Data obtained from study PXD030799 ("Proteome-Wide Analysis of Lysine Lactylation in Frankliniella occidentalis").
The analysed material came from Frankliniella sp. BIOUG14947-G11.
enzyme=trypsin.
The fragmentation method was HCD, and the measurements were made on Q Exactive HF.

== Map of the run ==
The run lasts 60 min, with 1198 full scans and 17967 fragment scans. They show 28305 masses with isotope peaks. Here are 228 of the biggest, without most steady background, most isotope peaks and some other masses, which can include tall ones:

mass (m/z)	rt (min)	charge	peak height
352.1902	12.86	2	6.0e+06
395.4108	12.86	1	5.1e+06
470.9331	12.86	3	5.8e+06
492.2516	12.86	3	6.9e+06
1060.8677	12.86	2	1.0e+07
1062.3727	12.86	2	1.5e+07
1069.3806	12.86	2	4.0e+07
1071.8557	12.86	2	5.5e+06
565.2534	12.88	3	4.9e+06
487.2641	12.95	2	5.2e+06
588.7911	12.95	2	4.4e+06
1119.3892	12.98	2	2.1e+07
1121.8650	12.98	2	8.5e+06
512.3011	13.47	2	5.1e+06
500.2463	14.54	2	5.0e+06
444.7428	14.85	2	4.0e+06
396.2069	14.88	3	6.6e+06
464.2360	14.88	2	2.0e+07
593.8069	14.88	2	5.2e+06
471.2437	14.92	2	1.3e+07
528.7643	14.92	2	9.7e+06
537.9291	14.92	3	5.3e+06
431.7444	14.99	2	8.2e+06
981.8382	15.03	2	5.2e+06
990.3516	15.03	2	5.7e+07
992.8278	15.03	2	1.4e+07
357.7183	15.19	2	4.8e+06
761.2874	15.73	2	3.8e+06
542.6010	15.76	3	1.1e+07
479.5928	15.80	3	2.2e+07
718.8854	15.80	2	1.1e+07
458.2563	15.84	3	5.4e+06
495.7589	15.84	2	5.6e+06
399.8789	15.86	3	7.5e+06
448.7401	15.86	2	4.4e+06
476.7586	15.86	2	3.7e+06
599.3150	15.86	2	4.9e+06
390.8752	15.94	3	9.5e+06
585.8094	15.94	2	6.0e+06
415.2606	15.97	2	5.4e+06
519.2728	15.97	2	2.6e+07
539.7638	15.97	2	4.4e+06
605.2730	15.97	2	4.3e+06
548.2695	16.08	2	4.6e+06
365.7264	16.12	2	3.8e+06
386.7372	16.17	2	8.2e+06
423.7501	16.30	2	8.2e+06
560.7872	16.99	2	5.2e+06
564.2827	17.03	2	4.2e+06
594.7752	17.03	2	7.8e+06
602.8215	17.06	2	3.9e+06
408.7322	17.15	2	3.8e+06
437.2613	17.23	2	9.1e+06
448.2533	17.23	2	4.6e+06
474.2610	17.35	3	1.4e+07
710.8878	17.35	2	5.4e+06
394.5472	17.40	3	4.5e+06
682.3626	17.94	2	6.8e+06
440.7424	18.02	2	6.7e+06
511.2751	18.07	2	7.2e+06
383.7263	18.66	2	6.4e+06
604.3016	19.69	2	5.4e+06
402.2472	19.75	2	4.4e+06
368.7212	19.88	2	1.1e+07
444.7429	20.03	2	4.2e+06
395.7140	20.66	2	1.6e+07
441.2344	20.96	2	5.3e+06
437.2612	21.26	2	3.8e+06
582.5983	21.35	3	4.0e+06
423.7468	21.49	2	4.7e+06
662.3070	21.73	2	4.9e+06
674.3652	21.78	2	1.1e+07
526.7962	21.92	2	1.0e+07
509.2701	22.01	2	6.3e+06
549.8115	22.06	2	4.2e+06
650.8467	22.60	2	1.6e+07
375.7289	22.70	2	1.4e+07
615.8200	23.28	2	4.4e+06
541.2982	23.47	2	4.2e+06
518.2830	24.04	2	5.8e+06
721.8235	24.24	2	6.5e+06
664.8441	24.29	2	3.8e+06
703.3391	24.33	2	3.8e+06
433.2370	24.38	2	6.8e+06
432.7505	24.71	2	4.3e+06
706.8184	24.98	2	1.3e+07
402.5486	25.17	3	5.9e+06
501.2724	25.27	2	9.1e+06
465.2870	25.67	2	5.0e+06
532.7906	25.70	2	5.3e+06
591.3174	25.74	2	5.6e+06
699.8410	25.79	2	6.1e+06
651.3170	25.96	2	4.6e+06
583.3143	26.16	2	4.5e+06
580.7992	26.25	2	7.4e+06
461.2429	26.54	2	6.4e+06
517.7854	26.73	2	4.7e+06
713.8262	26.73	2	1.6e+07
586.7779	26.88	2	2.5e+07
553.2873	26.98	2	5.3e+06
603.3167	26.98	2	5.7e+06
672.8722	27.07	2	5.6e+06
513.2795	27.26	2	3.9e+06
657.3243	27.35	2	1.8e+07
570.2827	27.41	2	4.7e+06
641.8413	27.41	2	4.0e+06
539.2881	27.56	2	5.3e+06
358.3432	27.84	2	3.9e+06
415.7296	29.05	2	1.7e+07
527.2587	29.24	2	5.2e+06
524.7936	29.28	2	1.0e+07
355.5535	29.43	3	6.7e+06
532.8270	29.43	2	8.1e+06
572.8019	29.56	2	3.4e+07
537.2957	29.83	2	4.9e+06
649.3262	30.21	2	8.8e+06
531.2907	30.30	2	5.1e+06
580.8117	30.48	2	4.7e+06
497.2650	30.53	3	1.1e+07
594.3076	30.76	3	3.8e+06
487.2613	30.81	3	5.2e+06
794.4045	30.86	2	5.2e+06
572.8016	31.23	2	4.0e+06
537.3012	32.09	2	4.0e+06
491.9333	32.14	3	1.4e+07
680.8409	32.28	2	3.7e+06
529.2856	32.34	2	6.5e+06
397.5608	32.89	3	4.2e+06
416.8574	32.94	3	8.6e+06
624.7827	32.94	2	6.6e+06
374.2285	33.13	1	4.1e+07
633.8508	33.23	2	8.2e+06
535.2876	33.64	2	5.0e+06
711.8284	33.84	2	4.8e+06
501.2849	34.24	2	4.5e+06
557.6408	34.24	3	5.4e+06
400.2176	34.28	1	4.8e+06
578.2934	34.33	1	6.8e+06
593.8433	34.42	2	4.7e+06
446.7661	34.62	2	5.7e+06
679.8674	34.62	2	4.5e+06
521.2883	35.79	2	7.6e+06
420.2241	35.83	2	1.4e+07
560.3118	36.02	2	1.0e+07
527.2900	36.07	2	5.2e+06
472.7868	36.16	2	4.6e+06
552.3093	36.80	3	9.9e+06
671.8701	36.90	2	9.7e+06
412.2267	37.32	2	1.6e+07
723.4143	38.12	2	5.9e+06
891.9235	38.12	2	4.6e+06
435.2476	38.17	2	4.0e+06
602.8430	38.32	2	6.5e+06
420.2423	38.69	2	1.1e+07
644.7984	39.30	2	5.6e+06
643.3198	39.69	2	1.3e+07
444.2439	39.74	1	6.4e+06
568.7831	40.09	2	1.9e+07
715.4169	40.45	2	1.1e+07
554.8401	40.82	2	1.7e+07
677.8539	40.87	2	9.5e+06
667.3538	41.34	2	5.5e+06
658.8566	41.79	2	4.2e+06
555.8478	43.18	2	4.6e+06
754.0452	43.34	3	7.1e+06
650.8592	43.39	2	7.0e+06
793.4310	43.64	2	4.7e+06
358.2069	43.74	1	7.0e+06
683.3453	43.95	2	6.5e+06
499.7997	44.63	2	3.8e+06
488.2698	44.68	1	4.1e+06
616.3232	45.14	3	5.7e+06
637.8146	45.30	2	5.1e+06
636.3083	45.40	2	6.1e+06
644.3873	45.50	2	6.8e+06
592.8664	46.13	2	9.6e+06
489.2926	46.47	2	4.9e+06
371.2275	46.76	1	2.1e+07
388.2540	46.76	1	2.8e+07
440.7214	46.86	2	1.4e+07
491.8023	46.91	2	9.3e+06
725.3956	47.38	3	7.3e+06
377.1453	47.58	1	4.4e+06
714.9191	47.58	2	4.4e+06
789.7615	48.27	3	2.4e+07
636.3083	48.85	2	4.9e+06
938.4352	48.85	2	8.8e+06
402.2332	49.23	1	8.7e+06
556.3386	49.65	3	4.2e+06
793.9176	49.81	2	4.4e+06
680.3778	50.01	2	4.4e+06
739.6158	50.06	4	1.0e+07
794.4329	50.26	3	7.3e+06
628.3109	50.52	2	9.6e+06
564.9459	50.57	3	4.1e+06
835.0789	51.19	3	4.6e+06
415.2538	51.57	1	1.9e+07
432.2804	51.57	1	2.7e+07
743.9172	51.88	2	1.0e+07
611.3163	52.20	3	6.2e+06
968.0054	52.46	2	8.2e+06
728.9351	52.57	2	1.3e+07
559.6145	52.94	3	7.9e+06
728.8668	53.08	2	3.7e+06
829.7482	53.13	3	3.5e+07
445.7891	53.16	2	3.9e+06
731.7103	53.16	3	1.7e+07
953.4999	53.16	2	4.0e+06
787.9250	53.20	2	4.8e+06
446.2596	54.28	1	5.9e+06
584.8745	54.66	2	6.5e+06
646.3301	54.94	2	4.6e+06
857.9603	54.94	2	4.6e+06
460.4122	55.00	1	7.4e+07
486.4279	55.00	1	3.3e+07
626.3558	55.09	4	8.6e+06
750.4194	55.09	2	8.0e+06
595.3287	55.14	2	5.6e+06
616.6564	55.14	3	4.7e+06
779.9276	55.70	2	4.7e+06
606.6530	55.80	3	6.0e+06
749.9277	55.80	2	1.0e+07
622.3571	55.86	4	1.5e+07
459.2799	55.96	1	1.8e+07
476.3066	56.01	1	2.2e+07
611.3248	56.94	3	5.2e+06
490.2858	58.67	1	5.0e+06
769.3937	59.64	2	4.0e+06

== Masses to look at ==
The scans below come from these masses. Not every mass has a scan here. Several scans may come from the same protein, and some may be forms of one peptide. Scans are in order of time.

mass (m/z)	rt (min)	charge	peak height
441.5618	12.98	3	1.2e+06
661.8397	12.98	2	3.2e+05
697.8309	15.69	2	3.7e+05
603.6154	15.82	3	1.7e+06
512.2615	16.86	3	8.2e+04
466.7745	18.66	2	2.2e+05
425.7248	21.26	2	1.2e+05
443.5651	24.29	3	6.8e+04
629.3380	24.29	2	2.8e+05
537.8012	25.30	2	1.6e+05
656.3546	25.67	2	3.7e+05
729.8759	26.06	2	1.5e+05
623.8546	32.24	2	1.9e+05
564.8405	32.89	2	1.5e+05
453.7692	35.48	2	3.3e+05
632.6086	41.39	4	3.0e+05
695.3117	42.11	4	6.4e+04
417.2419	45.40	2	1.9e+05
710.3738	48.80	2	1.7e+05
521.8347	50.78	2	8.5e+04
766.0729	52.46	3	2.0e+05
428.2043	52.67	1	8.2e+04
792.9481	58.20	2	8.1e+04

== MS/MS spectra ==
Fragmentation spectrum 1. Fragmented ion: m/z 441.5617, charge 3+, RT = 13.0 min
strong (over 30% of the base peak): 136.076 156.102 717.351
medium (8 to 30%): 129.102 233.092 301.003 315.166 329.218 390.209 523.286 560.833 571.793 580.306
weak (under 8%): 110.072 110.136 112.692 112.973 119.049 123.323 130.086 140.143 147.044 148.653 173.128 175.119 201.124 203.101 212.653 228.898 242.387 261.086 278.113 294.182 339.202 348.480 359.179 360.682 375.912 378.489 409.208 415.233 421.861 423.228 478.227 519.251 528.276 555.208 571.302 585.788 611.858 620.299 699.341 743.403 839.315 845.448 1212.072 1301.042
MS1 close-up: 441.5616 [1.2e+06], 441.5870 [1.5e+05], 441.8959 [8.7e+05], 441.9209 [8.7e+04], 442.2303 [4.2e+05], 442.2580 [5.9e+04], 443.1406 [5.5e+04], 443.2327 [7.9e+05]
Annotation: immonium Y (136.076), y1 (175.119), b2-NH3 (261.086), b2 (278.113), int(NK[Lactyl]) (315.166), int(K[Lactyl]K) (329.218), y6++ (359.179), y3 (390.209), y7++ (423.228), b3 (478.227), y4 (519.251), y8++ (523.286), y9-H2O++ (571.302), y9-NH3++ (571.793), y9++ (580.306), y5 (620.299), y6-H2O (699.341), y6 (717.351), y7 (845.448)
Sequence: YNK[Lactyl]KPTETNR
Match probability: 90%
Alternatives: none
From: Glutamine synthetase (LOC113218024, A0A6J1TKB2, Frankliniella occidentalis)

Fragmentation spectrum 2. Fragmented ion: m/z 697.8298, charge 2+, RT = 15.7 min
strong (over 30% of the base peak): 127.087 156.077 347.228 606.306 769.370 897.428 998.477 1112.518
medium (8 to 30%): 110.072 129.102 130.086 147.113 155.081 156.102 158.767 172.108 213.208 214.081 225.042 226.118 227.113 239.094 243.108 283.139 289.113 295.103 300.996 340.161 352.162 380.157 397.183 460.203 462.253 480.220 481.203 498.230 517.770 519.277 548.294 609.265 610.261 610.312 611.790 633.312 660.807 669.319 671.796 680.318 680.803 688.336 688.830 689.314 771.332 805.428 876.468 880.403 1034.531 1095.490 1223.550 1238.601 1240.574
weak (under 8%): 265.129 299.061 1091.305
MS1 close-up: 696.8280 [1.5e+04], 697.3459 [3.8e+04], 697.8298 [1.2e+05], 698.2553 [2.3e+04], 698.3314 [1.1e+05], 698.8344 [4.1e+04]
Annotation: a2 (127.087), y1-H2O (129.102), y1-NH3 (130.086), y1 (147.113), b2 (155.081), int(PQ) (226.118), int(QN) (243.108), b3-H2O (265.129), b3 (283.139), int(PQN) (340.161), y2 (347.228), b4-NH3 (380.157), b4 (397.183), int(SGDK[Lactyl]) (460.203), y3 (462.253), b5-H2O (480.220), b5-NH3 (481.203), b5 (498.230), y4 (519.277), y5 (606.306), b6-NH3 (609.265), y10-H2O++ (611.790), y11-NH3++ (660.807), y11++ (669.319), p-H2O++ (688.830), p-NH3++ (689.314), y6 (769.370), y7-NH3 (880.403), y7 (897.428), y8 (998.477), y9-NH3 (1095.490), y9 (1112.518), y10-NH3 (1223.550), y10 (1240.574)
Sequence: GPQNTQYSGDK[Lactyl]K
Match probability: 90%
Alternatives: none
From: 6-phosphogluconate dehydrogenase, decarboxylating (LOC113218219, A0A6J1TRY3, Frankliniella occidentalis)

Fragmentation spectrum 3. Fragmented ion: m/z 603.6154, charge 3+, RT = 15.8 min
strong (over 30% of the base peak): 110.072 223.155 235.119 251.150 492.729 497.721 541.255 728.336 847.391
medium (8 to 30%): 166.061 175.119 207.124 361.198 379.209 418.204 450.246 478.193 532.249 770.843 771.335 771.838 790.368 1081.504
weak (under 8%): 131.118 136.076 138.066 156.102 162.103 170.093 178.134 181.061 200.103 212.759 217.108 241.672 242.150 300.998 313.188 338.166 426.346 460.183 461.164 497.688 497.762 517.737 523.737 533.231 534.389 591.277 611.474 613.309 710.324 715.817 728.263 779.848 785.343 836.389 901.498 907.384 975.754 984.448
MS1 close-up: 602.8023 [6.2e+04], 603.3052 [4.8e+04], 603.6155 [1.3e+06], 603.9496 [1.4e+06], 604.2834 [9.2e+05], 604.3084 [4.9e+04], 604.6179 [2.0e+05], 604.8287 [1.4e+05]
Annotation: immonium H (110.072), immonium Y (136.076), y1 (175.119), int(QA) (200.103), int(PH-CO) (207.124), a2 (223.155), int(PH) (235.119), int(IQ) (242.150), b2 (251.150), int(IQA) (313.188), b3-H2O (361.198), b3 (379.209), y3 (418.204), b4 (450.246), int(QAYD) (478.193), y8++ (492.729), y9-H2O++ (532.249), y4 (533.231), y9++ (541.255), b5 (613.309), b6-H2O (710.324), y12++ (715.817), b6 (728.336), y13-H2O++ (770.843), y13-NH3++ (771.335), y13-NH3++ M+1 (771.838), y13++ (779.848), y6 (790.368), y14++ (836.389), y7 (847.391), y8 (984.448), y9 (1081.504)
Sequence: HIQAYDPHGGK[Lactyl]DNER
Match probability: 85%
Alternatives: none
From: Glutamine synthetase (LOC113218024, A0A6J1TKB2, Frankliniella occidentalis)

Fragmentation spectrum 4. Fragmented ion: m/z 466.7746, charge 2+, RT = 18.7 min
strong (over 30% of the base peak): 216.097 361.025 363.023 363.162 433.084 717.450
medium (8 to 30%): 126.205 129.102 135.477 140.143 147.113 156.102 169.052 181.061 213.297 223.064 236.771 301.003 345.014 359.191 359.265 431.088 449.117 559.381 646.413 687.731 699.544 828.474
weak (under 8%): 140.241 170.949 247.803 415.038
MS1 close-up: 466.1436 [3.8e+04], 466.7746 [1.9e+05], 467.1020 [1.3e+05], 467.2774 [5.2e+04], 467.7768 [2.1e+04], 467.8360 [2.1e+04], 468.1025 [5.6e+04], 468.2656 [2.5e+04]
Annotation: y1-H2O (129.102), y1 (147.113), b2 (216.097), int(ASK[Lactyl]) (359.191), y3 (359.265), y4 (559.381), y5 (646.413), y6 (717.450), y7-NH3 (828.474)
Sequence: SQASK[Lactyl]VLK
Match probability: 90%
Alternatives: none
From: 6-phosphogluconate dehydrogenase, decarboxylating (LOC113218219, A0A6J1TRY3, Frankliniella occidentalis)

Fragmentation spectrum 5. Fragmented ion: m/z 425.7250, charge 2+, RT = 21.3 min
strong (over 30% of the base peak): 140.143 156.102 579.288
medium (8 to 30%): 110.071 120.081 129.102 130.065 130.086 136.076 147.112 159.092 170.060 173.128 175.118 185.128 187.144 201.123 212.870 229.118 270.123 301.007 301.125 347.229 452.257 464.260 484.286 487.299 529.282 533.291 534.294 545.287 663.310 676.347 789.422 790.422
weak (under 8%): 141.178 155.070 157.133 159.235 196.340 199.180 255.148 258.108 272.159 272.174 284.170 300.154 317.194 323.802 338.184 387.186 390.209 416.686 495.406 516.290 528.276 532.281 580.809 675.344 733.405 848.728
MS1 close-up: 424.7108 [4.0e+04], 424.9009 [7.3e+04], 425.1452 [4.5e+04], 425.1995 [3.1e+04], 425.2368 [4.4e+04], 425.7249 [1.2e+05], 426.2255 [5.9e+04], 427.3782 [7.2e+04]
Annotation: immonium F (120.081), y1 (175.118), b2 (272.159), y3 (317.194), b3 (387.186), y6++ (390.209), y4 (464.260), y5 (579.288)
Sequence: AK[Lactyl]DFAAR
Match probability: 90%
Alternatives: none
From: Trans-1,2-dihydrobenzene-1,2-diol dehydrogenase (LOC113202165, A0A6J1RT20, Frankliniella occidentalis)

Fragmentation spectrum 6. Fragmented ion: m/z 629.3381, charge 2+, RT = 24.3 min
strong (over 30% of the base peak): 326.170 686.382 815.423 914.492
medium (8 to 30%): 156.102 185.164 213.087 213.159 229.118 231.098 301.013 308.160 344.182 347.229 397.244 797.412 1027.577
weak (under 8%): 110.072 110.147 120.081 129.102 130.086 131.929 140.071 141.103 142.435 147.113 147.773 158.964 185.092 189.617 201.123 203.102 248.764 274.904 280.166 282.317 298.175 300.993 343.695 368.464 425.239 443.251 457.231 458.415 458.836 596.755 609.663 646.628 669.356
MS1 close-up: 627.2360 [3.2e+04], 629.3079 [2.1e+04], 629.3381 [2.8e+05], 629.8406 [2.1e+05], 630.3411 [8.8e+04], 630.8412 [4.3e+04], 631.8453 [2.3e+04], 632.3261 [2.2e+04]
Annotation: y1-H2O (129.102), y1-NH3 (130.086), y1 (147.113), int(IV-CO) (185.164), int(VE-CO) (201.123), a2 (203.102), b2-H2O (213.087), int(IV) (213.159), int(VE) (229.118), b2 (231.098), b3-H2O (326.170), y5++ (343.695), b3 (344.182), y2 (347.229), b4-H2O (425.239), b4 (443.251), y5 (686.382), y6-H2O (797.412), y6 (815.423), y7 (914.492), y8 (1027.577)
Sequence: ETIVEPNQK[Lactyl]K
Match probability: 90%
Alternatives: none
From: NADH dehydrogenase [ubiquinone] 1 beta subcomplex subunit 10 (LOC113204330, A0A6J1S995, Frankliniella occidentalis)

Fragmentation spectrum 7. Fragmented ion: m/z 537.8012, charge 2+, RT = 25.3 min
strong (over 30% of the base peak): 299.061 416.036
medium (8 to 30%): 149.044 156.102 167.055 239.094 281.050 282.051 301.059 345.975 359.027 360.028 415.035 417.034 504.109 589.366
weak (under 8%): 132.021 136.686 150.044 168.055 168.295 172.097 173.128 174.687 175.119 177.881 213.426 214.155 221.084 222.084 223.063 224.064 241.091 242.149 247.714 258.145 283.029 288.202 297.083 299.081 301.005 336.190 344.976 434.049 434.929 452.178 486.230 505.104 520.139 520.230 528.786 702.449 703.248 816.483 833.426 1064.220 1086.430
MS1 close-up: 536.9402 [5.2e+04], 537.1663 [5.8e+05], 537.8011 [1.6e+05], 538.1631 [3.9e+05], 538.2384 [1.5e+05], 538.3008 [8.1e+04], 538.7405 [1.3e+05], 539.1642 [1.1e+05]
Annotation: y1 (175.119), b3-H2O (241.091), y2 (288.202), b5 (486.230), y4 (589.366), y5 (702.449)
Sequence: SGNNITK[Lactyl]LR
Match probability: 40%
Alternatives: none
From: Heterogeneous nuclear ribonucleoprotein K isoform X1 (LOC113213101, A0A6J1T2R2, Frankliniella occidentalis), if the peptide is right

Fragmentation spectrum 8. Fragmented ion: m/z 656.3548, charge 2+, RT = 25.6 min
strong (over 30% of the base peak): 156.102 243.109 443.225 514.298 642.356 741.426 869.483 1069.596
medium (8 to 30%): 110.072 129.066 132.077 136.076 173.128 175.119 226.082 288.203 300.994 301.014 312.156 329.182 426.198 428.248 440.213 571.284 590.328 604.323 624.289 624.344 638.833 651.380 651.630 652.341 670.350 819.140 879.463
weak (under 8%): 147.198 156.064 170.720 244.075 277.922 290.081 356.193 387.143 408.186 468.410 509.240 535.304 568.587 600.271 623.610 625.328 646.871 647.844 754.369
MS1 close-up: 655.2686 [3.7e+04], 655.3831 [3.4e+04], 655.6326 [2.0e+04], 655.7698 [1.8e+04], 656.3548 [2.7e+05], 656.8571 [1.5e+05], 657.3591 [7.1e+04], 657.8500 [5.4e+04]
Annotation: y1 (175.119), b2-NH3 (226.082), b2 (243.109), y2 (288.203), int(QK[Lactyl]) (329.182), int(QVQ) (356.193), b3-NH3 (426.198), int(K[Lactyl]QV) (428.248), b3 (443.225), y4 (514.298), y8++ (535.304), b4 (571.284), y9-H2O++ (590.328), y5-H2O (624.344), y5-NH3 (625.328), y5 (642.356), p-NH3++ (647.844), b5-H2O (652.341), b5 (670.350), y6 (741.426), y7 (869.483), y8 (1069.596)
Sequence: NQK[Lactyl]QVQPEIR
Match probability: 90%
Alternatives: none
From: Zinc finger RNA-binding protein-like (LOC113207904, A0A6J1SHI4, Frankliniella occidentalis)

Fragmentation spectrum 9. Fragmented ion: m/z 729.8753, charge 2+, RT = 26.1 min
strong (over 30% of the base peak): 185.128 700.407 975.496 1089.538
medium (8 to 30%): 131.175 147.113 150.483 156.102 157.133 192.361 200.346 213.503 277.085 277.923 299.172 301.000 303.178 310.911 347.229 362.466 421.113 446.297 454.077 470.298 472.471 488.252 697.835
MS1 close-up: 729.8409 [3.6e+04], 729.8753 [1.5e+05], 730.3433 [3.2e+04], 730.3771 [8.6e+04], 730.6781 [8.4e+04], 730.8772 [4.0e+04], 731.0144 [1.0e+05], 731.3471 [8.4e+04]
Annotation: y1 (147.113), a2 (157.133), b2 (185.128), int(LGQ) (299.172), y2 (347.229), y3 (446.297), y8++ (488.252), y8 (975.496), y9 (1089.538)
Sequence: ALGQNPTESDVK[Lactyl]K
Match probability: 85%
Alternatives: none
From: Myosin-2 essential light chain isoform X1 (LOC113208435, A0A6J1SRU2, Frankliniella occidentalis)

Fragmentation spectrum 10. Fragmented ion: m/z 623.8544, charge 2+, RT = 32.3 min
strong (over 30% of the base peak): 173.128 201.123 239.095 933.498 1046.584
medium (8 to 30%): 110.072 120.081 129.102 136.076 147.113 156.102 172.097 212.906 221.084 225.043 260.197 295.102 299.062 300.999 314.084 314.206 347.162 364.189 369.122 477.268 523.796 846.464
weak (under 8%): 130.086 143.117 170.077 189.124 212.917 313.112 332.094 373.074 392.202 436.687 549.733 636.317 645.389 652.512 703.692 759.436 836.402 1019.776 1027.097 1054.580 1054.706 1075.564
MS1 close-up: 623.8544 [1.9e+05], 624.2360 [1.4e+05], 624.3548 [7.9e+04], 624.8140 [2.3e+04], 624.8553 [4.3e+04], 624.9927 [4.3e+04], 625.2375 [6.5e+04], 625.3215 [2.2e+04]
Annotation: y1-H2O (129.102), y1-NH3 (130.086), y1 (147.113), a2 (173.128), b2 (201.123), y2 (260.197), b3 (314.206), y10++ (523.796), y6 (645.389), y7 (759.436), y8 (846.464), y9 (933.498), y10 (1046.584)
Sequence: SIISSNGK[Lactyl]GAIK
Match probability: 85%
Alternatives: none
From: pectin lyase (LOC113211042, A0A6J1T322, Frankliniella occidentalis)

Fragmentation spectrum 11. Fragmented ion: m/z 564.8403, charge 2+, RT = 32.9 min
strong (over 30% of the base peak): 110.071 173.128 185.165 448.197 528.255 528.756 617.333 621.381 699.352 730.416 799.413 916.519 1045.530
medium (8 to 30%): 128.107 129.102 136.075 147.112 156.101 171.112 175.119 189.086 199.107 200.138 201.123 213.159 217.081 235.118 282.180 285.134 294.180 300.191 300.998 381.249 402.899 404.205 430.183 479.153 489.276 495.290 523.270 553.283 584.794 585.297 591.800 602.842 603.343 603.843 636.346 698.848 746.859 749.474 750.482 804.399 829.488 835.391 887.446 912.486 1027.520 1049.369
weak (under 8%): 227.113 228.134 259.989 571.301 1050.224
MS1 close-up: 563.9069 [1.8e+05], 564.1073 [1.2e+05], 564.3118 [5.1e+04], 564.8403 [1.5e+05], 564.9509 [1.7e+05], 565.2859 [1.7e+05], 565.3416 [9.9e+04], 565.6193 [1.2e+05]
Annotation: y1 (175.119), a2 (185.165), b2 (213.159), b3-H2O (282.180), b3 (300.191), b4-H2O (381.249), y3 (489.276), y4 (617.333), y5 (730.416), y6 (829.488), y7 (916.519)
Sequence: LVSVIQNK[Lactyl]R
Match probability: 90%
Alternatives: none
From: Alanine--tRNA ligase (LOC113214285, A0A9C6U919, Frankliniella occidentalis)

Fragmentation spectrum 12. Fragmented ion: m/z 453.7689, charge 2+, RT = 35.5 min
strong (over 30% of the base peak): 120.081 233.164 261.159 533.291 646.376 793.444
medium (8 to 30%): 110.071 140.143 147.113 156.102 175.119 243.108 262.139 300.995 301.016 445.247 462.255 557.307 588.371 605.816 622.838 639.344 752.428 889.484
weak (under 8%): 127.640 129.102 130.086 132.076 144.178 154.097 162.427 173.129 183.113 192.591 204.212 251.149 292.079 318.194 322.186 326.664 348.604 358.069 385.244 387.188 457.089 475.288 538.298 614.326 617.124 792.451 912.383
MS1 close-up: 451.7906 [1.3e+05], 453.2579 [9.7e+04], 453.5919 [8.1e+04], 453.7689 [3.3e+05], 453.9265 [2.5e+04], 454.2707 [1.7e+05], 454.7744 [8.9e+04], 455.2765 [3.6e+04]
Annotation: immonium F (120.081), y1-H2O (129.102), y1-NH3 (130.086), y1 (147.113), a2 (233.164), b2 (261.159), y2 (262.139), int(LAK[Lactyl]) (385.244), int(AK[Lactyl]D) (387.188), y3 (462.255), y4 (533.291), y5 (646.376), y6 (793.444)
Sequence: IFLAK[Lactyl]DK
Match probability: 90%
Alternatives: none
From: Eukaryotic translation initiation factor 3 subunit G (LOC113205757, A0A6J1S7W8, Frankliniella occidentalis)

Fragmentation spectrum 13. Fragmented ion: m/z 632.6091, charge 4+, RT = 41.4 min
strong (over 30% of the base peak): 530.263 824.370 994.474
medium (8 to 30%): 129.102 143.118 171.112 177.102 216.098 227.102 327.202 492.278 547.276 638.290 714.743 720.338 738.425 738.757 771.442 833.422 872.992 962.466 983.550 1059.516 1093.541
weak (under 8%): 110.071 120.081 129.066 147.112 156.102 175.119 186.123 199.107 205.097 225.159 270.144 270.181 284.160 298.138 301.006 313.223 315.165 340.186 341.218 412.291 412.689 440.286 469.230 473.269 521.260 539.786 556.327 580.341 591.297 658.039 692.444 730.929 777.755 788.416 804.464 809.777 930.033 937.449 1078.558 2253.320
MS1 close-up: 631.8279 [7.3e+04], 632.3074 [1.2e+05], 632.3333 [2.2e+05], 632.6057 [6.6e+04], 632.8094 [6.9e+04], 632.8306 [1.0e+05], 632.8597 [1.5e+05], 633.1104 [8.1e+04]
Annotation: immonium H (110.071), immonium F (120.081), y1-H2O (129.102), y1 (147.112), b2 (216.098), b3-NH3 (298.138), b3 (315.165), int(LNL) (341.218), y5 (473.269), y9++ (492.278), y10++ (556.327), y17+++ (658.039), y19+++ (714.743), y13++ (730.929), y20+++ (738.425), y20+++ M+1 (738.757), y21+++ (771.442), y14++ (804.464), y15++ (872.992), y9 (983.550)
Sequence: TNVAGLNLHFIHVKPK[Lactyl]NVPAGTK
Match probability: 80%
Alternatives: none
From: Epoxide hydrolase (LOC113206119, A0A6J1SGX5, Frankliniella occidentalis), if the peptide is right

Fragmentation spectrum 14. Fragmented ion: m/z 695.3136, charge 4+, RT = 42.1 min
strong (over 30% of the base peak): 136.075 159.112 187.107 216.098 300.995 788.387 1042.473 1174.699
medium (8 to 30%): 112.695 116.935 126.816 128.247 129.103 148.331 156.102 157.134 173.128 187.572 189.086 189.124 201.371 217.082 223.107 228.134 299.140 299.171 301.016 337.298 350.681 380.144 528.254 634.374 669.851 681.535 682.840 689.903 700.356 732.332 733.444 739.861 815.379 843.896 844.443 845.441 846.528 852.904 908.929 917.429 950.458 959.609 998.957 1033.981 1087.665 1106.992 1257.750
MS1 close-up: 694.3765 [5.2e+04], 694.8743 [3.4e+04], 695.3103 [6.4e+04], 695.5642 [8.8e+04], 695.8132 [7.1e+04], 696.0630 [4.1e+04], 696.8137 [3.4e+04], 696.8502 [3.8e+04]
Annotation: immonium Y (136.075), a2 (159.112), b2 (187.107), int(TD-CO) (189.086), int(TD) (217.082), y5++ (350.681), int(TDY) (380.144), y11++ (682.840), y5 (700.356), y12++ (739.861), y13++ (788.387), y6 (815.379), y14-H2O++ (843.896), y14++ (852.904), y15++ (917.429), y16++ (998.957), y17++ (1042.473), y18++ (1106.992)
Sequence: SVTDYESYEEPNHAEVIDMGK[Lactyl]HR
Match probability: 75%
Alternatives: none
From: Purine nucleoside phosphorylase (LOC113207649, A0A9C6U2A8, Frankliniella occidentalis), if the peptide is right

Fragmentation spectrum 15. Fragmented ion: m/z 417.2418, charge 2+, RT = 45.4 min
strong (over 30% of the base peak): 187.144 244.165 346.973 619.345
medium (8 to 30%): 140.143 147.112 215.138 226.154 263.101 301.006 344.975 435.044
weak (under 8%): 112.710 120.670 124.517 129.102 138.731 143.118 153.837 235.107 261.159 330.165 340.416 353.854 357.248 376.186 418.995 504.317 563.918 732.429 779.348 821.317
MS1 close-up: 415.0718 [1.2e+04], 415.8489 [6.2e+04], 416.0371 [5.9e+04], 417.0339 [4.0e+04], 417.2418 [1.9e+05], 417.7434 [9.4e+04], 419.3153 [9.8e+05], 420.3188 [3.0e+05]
Annotation: y1-H2O (129.102), y1 (147.112), a2 (187.144), b2 (215.138), y2-H2O (226.154), int(DF-CO) (235.107), y2 (244.165), int(FI) (261.159), int(DF) (263.101), b3 (330.165), y3 (357.248), int(LDF) (376.186), y4 (504.317), y5 (619.345), y6 (732.429)
Sequence: TLDFIPK
Match probability: 98%
Alternatives: none
From: Glutamine synthetase (LOC113218024, A0A6J1TKB2, Frankliniella occidentalis)

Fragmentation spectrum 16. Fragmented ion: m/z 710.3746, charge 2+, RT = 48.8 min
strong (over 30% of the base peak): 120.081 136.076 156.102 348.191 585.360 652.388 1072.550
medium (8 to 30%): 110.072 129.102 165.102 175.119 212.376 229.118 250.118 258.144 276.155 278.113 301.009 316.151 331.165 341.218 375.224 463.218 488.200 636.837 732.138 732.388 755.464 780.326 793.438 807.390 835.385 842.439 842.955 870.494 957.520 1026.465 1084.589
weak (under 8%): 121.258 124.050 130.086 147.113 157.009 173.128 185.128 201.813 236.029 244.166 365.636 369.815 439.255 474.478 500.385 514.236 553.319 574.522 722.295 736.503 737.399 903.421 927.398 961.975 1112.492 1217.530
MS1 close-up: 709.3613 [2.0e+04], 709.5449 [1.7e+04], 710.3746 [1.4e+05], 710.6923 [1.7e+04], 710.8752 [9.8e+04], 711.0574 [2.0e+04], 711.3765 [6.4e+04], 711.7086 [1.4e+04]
Annotation: immonium F (120.081), y1-H2O (129.102), y1-NH3 (130.086), y1 (147.113), int(VE) (229.118), y2-H2O (258.144), y2 (276.155), int(K[Lactyl]D) (316.151), b2-NH3 (331.165), b2 (348.191), y3 (375.224), int(PLVE) (439.255), b3 (463.218), y5 (585.360), y11++ (636.837), b6 (722.295), y7 (755.464), a7 (807.390), b7 (835.385), y8 (870.494), y9 (957.520), y10 (1072.550)
Sequence: FK[Lactyl]DSDGLPLVEK
Match probability: 90%
Alternatives: none
From: 6-phosphogluconate dehydrogenase, decarboxylating (LOC113218219, A0A6J1TRY3, Frankliniella occidentalis)

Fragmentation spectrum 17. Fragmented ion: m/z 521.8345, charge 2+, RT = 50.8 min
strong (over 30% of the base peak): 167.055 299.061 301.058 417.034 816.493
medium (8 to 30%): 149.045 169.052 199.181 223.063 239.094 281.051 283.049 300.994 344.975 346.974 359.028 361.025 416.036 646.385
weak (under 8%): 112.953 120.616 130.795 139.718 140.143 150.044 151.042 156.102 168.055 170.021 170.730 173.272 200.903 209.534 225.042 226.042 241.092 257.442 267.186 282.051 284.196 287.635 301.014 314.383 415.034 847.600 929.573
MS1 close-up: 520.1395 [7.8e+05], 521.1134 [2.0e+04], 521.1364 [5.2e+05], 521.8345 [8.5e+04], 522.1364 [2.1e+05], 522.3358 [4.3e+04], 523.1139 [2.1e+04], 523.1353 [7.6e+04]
Annotation: a2 (199.181), b3 (284.196), y5 (646.385), y7 (816.493), y8 (929.573)
Sequence: ILGLSK[Lactyl]LAR
Match probability: 60%
Alternatives: none
From: GTP cyclohydrolase 1 (LOC113216440, A0A9C6X943, Frankliniella occidentalis), if the peptide is right

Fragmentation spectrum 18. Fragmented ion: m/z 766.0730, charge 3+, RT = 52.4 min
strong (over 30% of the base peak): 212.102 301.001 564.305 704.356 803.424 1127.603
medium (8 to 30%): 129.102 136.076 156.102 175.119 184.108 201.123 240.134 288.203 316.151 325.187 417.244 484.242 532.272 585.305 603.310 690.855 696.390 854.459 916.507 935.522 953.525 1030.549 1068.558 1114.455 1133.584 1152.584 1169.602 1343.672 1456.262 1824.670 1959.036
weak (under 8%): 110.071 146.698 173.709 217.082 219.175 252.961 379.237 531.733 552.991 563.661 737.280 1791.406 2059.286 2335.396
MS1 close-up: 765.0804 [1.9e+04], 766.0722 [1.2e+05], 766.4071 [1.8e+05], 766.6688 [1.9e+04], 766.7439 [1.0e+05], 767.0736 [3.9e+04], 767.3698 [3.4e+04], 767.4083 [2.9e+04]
Annotation: y1 (175.119), int(PN-CO) (184.108), int(VT) (201.123), int(PN) (212.102), int(DT) (217.082), b2-H2O (240.134), y2 (288.203), int(DK[Lactyl]) (316.151), int(PNI) (325.187), y3 (417.244), int(PDK[Lactyl]A) (484.242), y4 (532.272), y10++ (564.305), b10++ (585.305), y5 (603.310), b12++ (690.855), int(PDK[Lactyl]ALV) (696.390), y6 (704.356), y7 (803.424), b7 (854.459), y8 (916.507), b8-H2O (935.522), b8 (953.525), y9 (1030.549), b9 (1068.558), y10 (1127.603), b10-NH3 (1152.584), b10 (1169.602), y12 (1343.672)
Sequence: EKPDK[Lactyl]ALVDTPNIVTADELR
Match probability: 85%
Alternatives: EK[Lactyl]PDKALVDTPNIVTADELR [5%]
The peaks do not settle the modification site.
From: Uncharacterized protein LOC113205622 (LOC113205622, A0A6J1SEP5, Frankliniella occidentalis)

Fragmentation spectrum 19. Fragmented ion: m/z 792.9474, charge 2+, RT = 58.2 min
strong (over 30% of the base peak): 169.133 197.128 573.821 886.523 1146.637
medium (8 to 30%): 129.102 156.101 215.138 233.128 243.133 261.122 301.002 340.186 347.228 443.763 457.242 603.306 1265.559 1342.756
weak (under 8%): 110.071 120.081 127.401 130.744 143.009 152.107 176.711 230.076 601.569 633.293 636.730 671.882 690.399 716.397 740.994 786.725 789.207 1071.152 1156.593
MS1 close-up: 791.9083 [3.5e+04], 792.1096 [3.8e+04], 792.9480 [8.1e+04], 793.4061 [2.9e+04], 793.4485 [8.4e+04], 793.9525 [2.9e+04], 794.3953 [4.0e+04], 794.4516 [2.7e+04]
Annotation: y1-H2O (129.102), int(PV-CO) (169.133), int(PV) (197.128), a2 (215.138), int(PY-CO) (233.128), b2 (243.133), int(PY) (261.122), b3 (340.186), y2 (347.228), y7++ (443.763), int(PVPY) (457.242), y9++ (573.821), y11++ (671.882), y5 (690.399), y7 (886.523), y9 (1146.637), y11 (1342.756)
Sequence: EIPVPYPVTIEK[Lactyl]K
Match probability: 85%
Alternatives: none
From: Uncharacterized protein LOC113212122 (LOC113212122, A0A6J1SZY1, Frankliniella occidentalis)

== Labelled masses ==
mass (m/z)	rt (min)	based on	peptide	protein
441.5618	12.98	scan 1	YNK[Lactyl]KPTETNR	Glutamine synthetase (A0A6J1TKB2)
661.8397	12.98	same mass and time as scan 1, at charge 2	YNK[Lactyl]KPTETNR	Glutamine synthetase (A0A6J1TKB2)
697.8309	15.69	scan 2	GPQNTQYSGDK[Lactyl]K	6-phosphogluconate dehydrogenase, decarboxylating (A0A6J1TRY3)
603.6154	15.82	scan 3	HIQAYDPHGGK[Lactyl]DNER	Glutamine synthetase (A0A6J1TKB2)
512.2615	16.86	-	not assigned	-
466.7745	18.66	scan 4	SQASK[Lactyl]VLK	6-phosphogluconate dehydrogenase, decarboxylating (A0A6J1TRY3)
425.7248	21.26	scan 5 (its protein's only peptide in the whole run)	AK[Lactyl]DFAAR	Trans-1,2-dihydrobenzene-1,2-diol dehydrogenase (A0A6J1RT20) (rests on one peptide)
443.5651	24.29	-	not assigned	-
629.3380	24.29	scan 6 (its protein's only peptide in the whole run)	ETIVEPNQK[Lactyl]K	NADH dehydrogenase [ubiquinone] 1 beta subcomplex subunit 10 (A0A6J1S995) (rests on one peptide)
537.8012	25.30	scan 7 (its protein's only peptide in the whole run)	SGNNITK[Lactyl]LR (only a guess)	Heterogeneous nuclear ribonucleoprotein K isoform X1 (A0A6J1T2R2), if the peptide is right (rests on one peptide)
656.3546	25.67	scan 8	NQK[Lactyl]QVQPEIR	Zinc finger RNA-binding protein-like (A0A6J1SHI4)
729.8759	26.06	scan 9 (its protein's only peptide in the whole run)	ALGQNPTESDVK[Lactyl]K	Myosin-2 essential light chain isoform X1 (A0A6J1SRU2) (rests on one peptide)
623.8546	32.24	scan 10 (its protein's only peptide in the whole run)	SIISSNGK[Lactyl]GAIK	pectin lyase (A0A6J1T322) (rests on one peptide)
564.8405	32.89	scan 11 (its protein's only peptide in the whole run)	LVSVIQNK[Lactyl]R	Alanine--tRNA ligase (A0A9C6U919) (rests on one peptide)
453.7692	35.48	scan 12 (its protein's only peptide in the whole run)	IFLAK[Lactyl]DK	Eukaryotic translation initiation factor 3 subunit G (A0A6J1S7W8) (rests on one peptide)
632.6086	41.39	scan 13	TNVAGLNLHFIHVKPK[Lactyl]NVPAGTK (uncertain)	Epoxide hydrolase (A0A6J1SGX5), if the peptide is right
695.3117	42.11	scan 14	SVTDYESYEEPNHAEVIDMGK[Lactyl]HR (uncertain)	Purine nucleoside phosphorylase (A0A9C6U2A8), if the peptide is right
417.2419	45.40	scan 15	TLDFIPK	Glutamine synthetase (A0A6J1TKB2)
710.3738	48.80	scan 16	FK[Lactyl]DSDGLPLVEK	6-phosphogluconate dehydrogenase, decarboxylating (A0A6J1TRY3)
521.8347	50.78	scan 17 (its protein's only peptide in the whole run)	ILGLSK[Lactyl]LAR (uncertain)	GTP cyclohydrolase 1 (A0A9C6X943), if the peptide is right (rests on one peptide)
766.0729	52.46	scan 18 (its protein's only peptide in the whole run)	EKPDK[Lactyl]ALVDTPNIVTADELR (site uncertain)	Uncharacterized protein LOC113205622 (A0A6J1SEP5) (rests on one peptide)
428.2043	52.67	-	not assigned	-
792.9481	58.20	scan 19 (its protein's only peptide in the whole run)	EIPVPYPVTIEK[Lactyl]K	Uncharacterized protein LOC113212122 (A0A6J1SZY1) (rests on one peptide)

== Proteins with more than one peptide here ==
- Scans 1, 3 and 15: 3 peptides of Glutamine synthetase (LOC113218024, A0A6J1TKB2, Frankliniella occidentalis). These scans cover residues 53-59, 111-120 and 291-305 of its 369 residues.
- Scans 2, 4 and 16: 3 peptides of 6-phosphogluconate dehydrogenase, decarboxylating (LOC113218219, A0A6J1TRY3, Frankliniella occidentalis). These scans cover residues 242-253 and 298-317 of its 483 residues.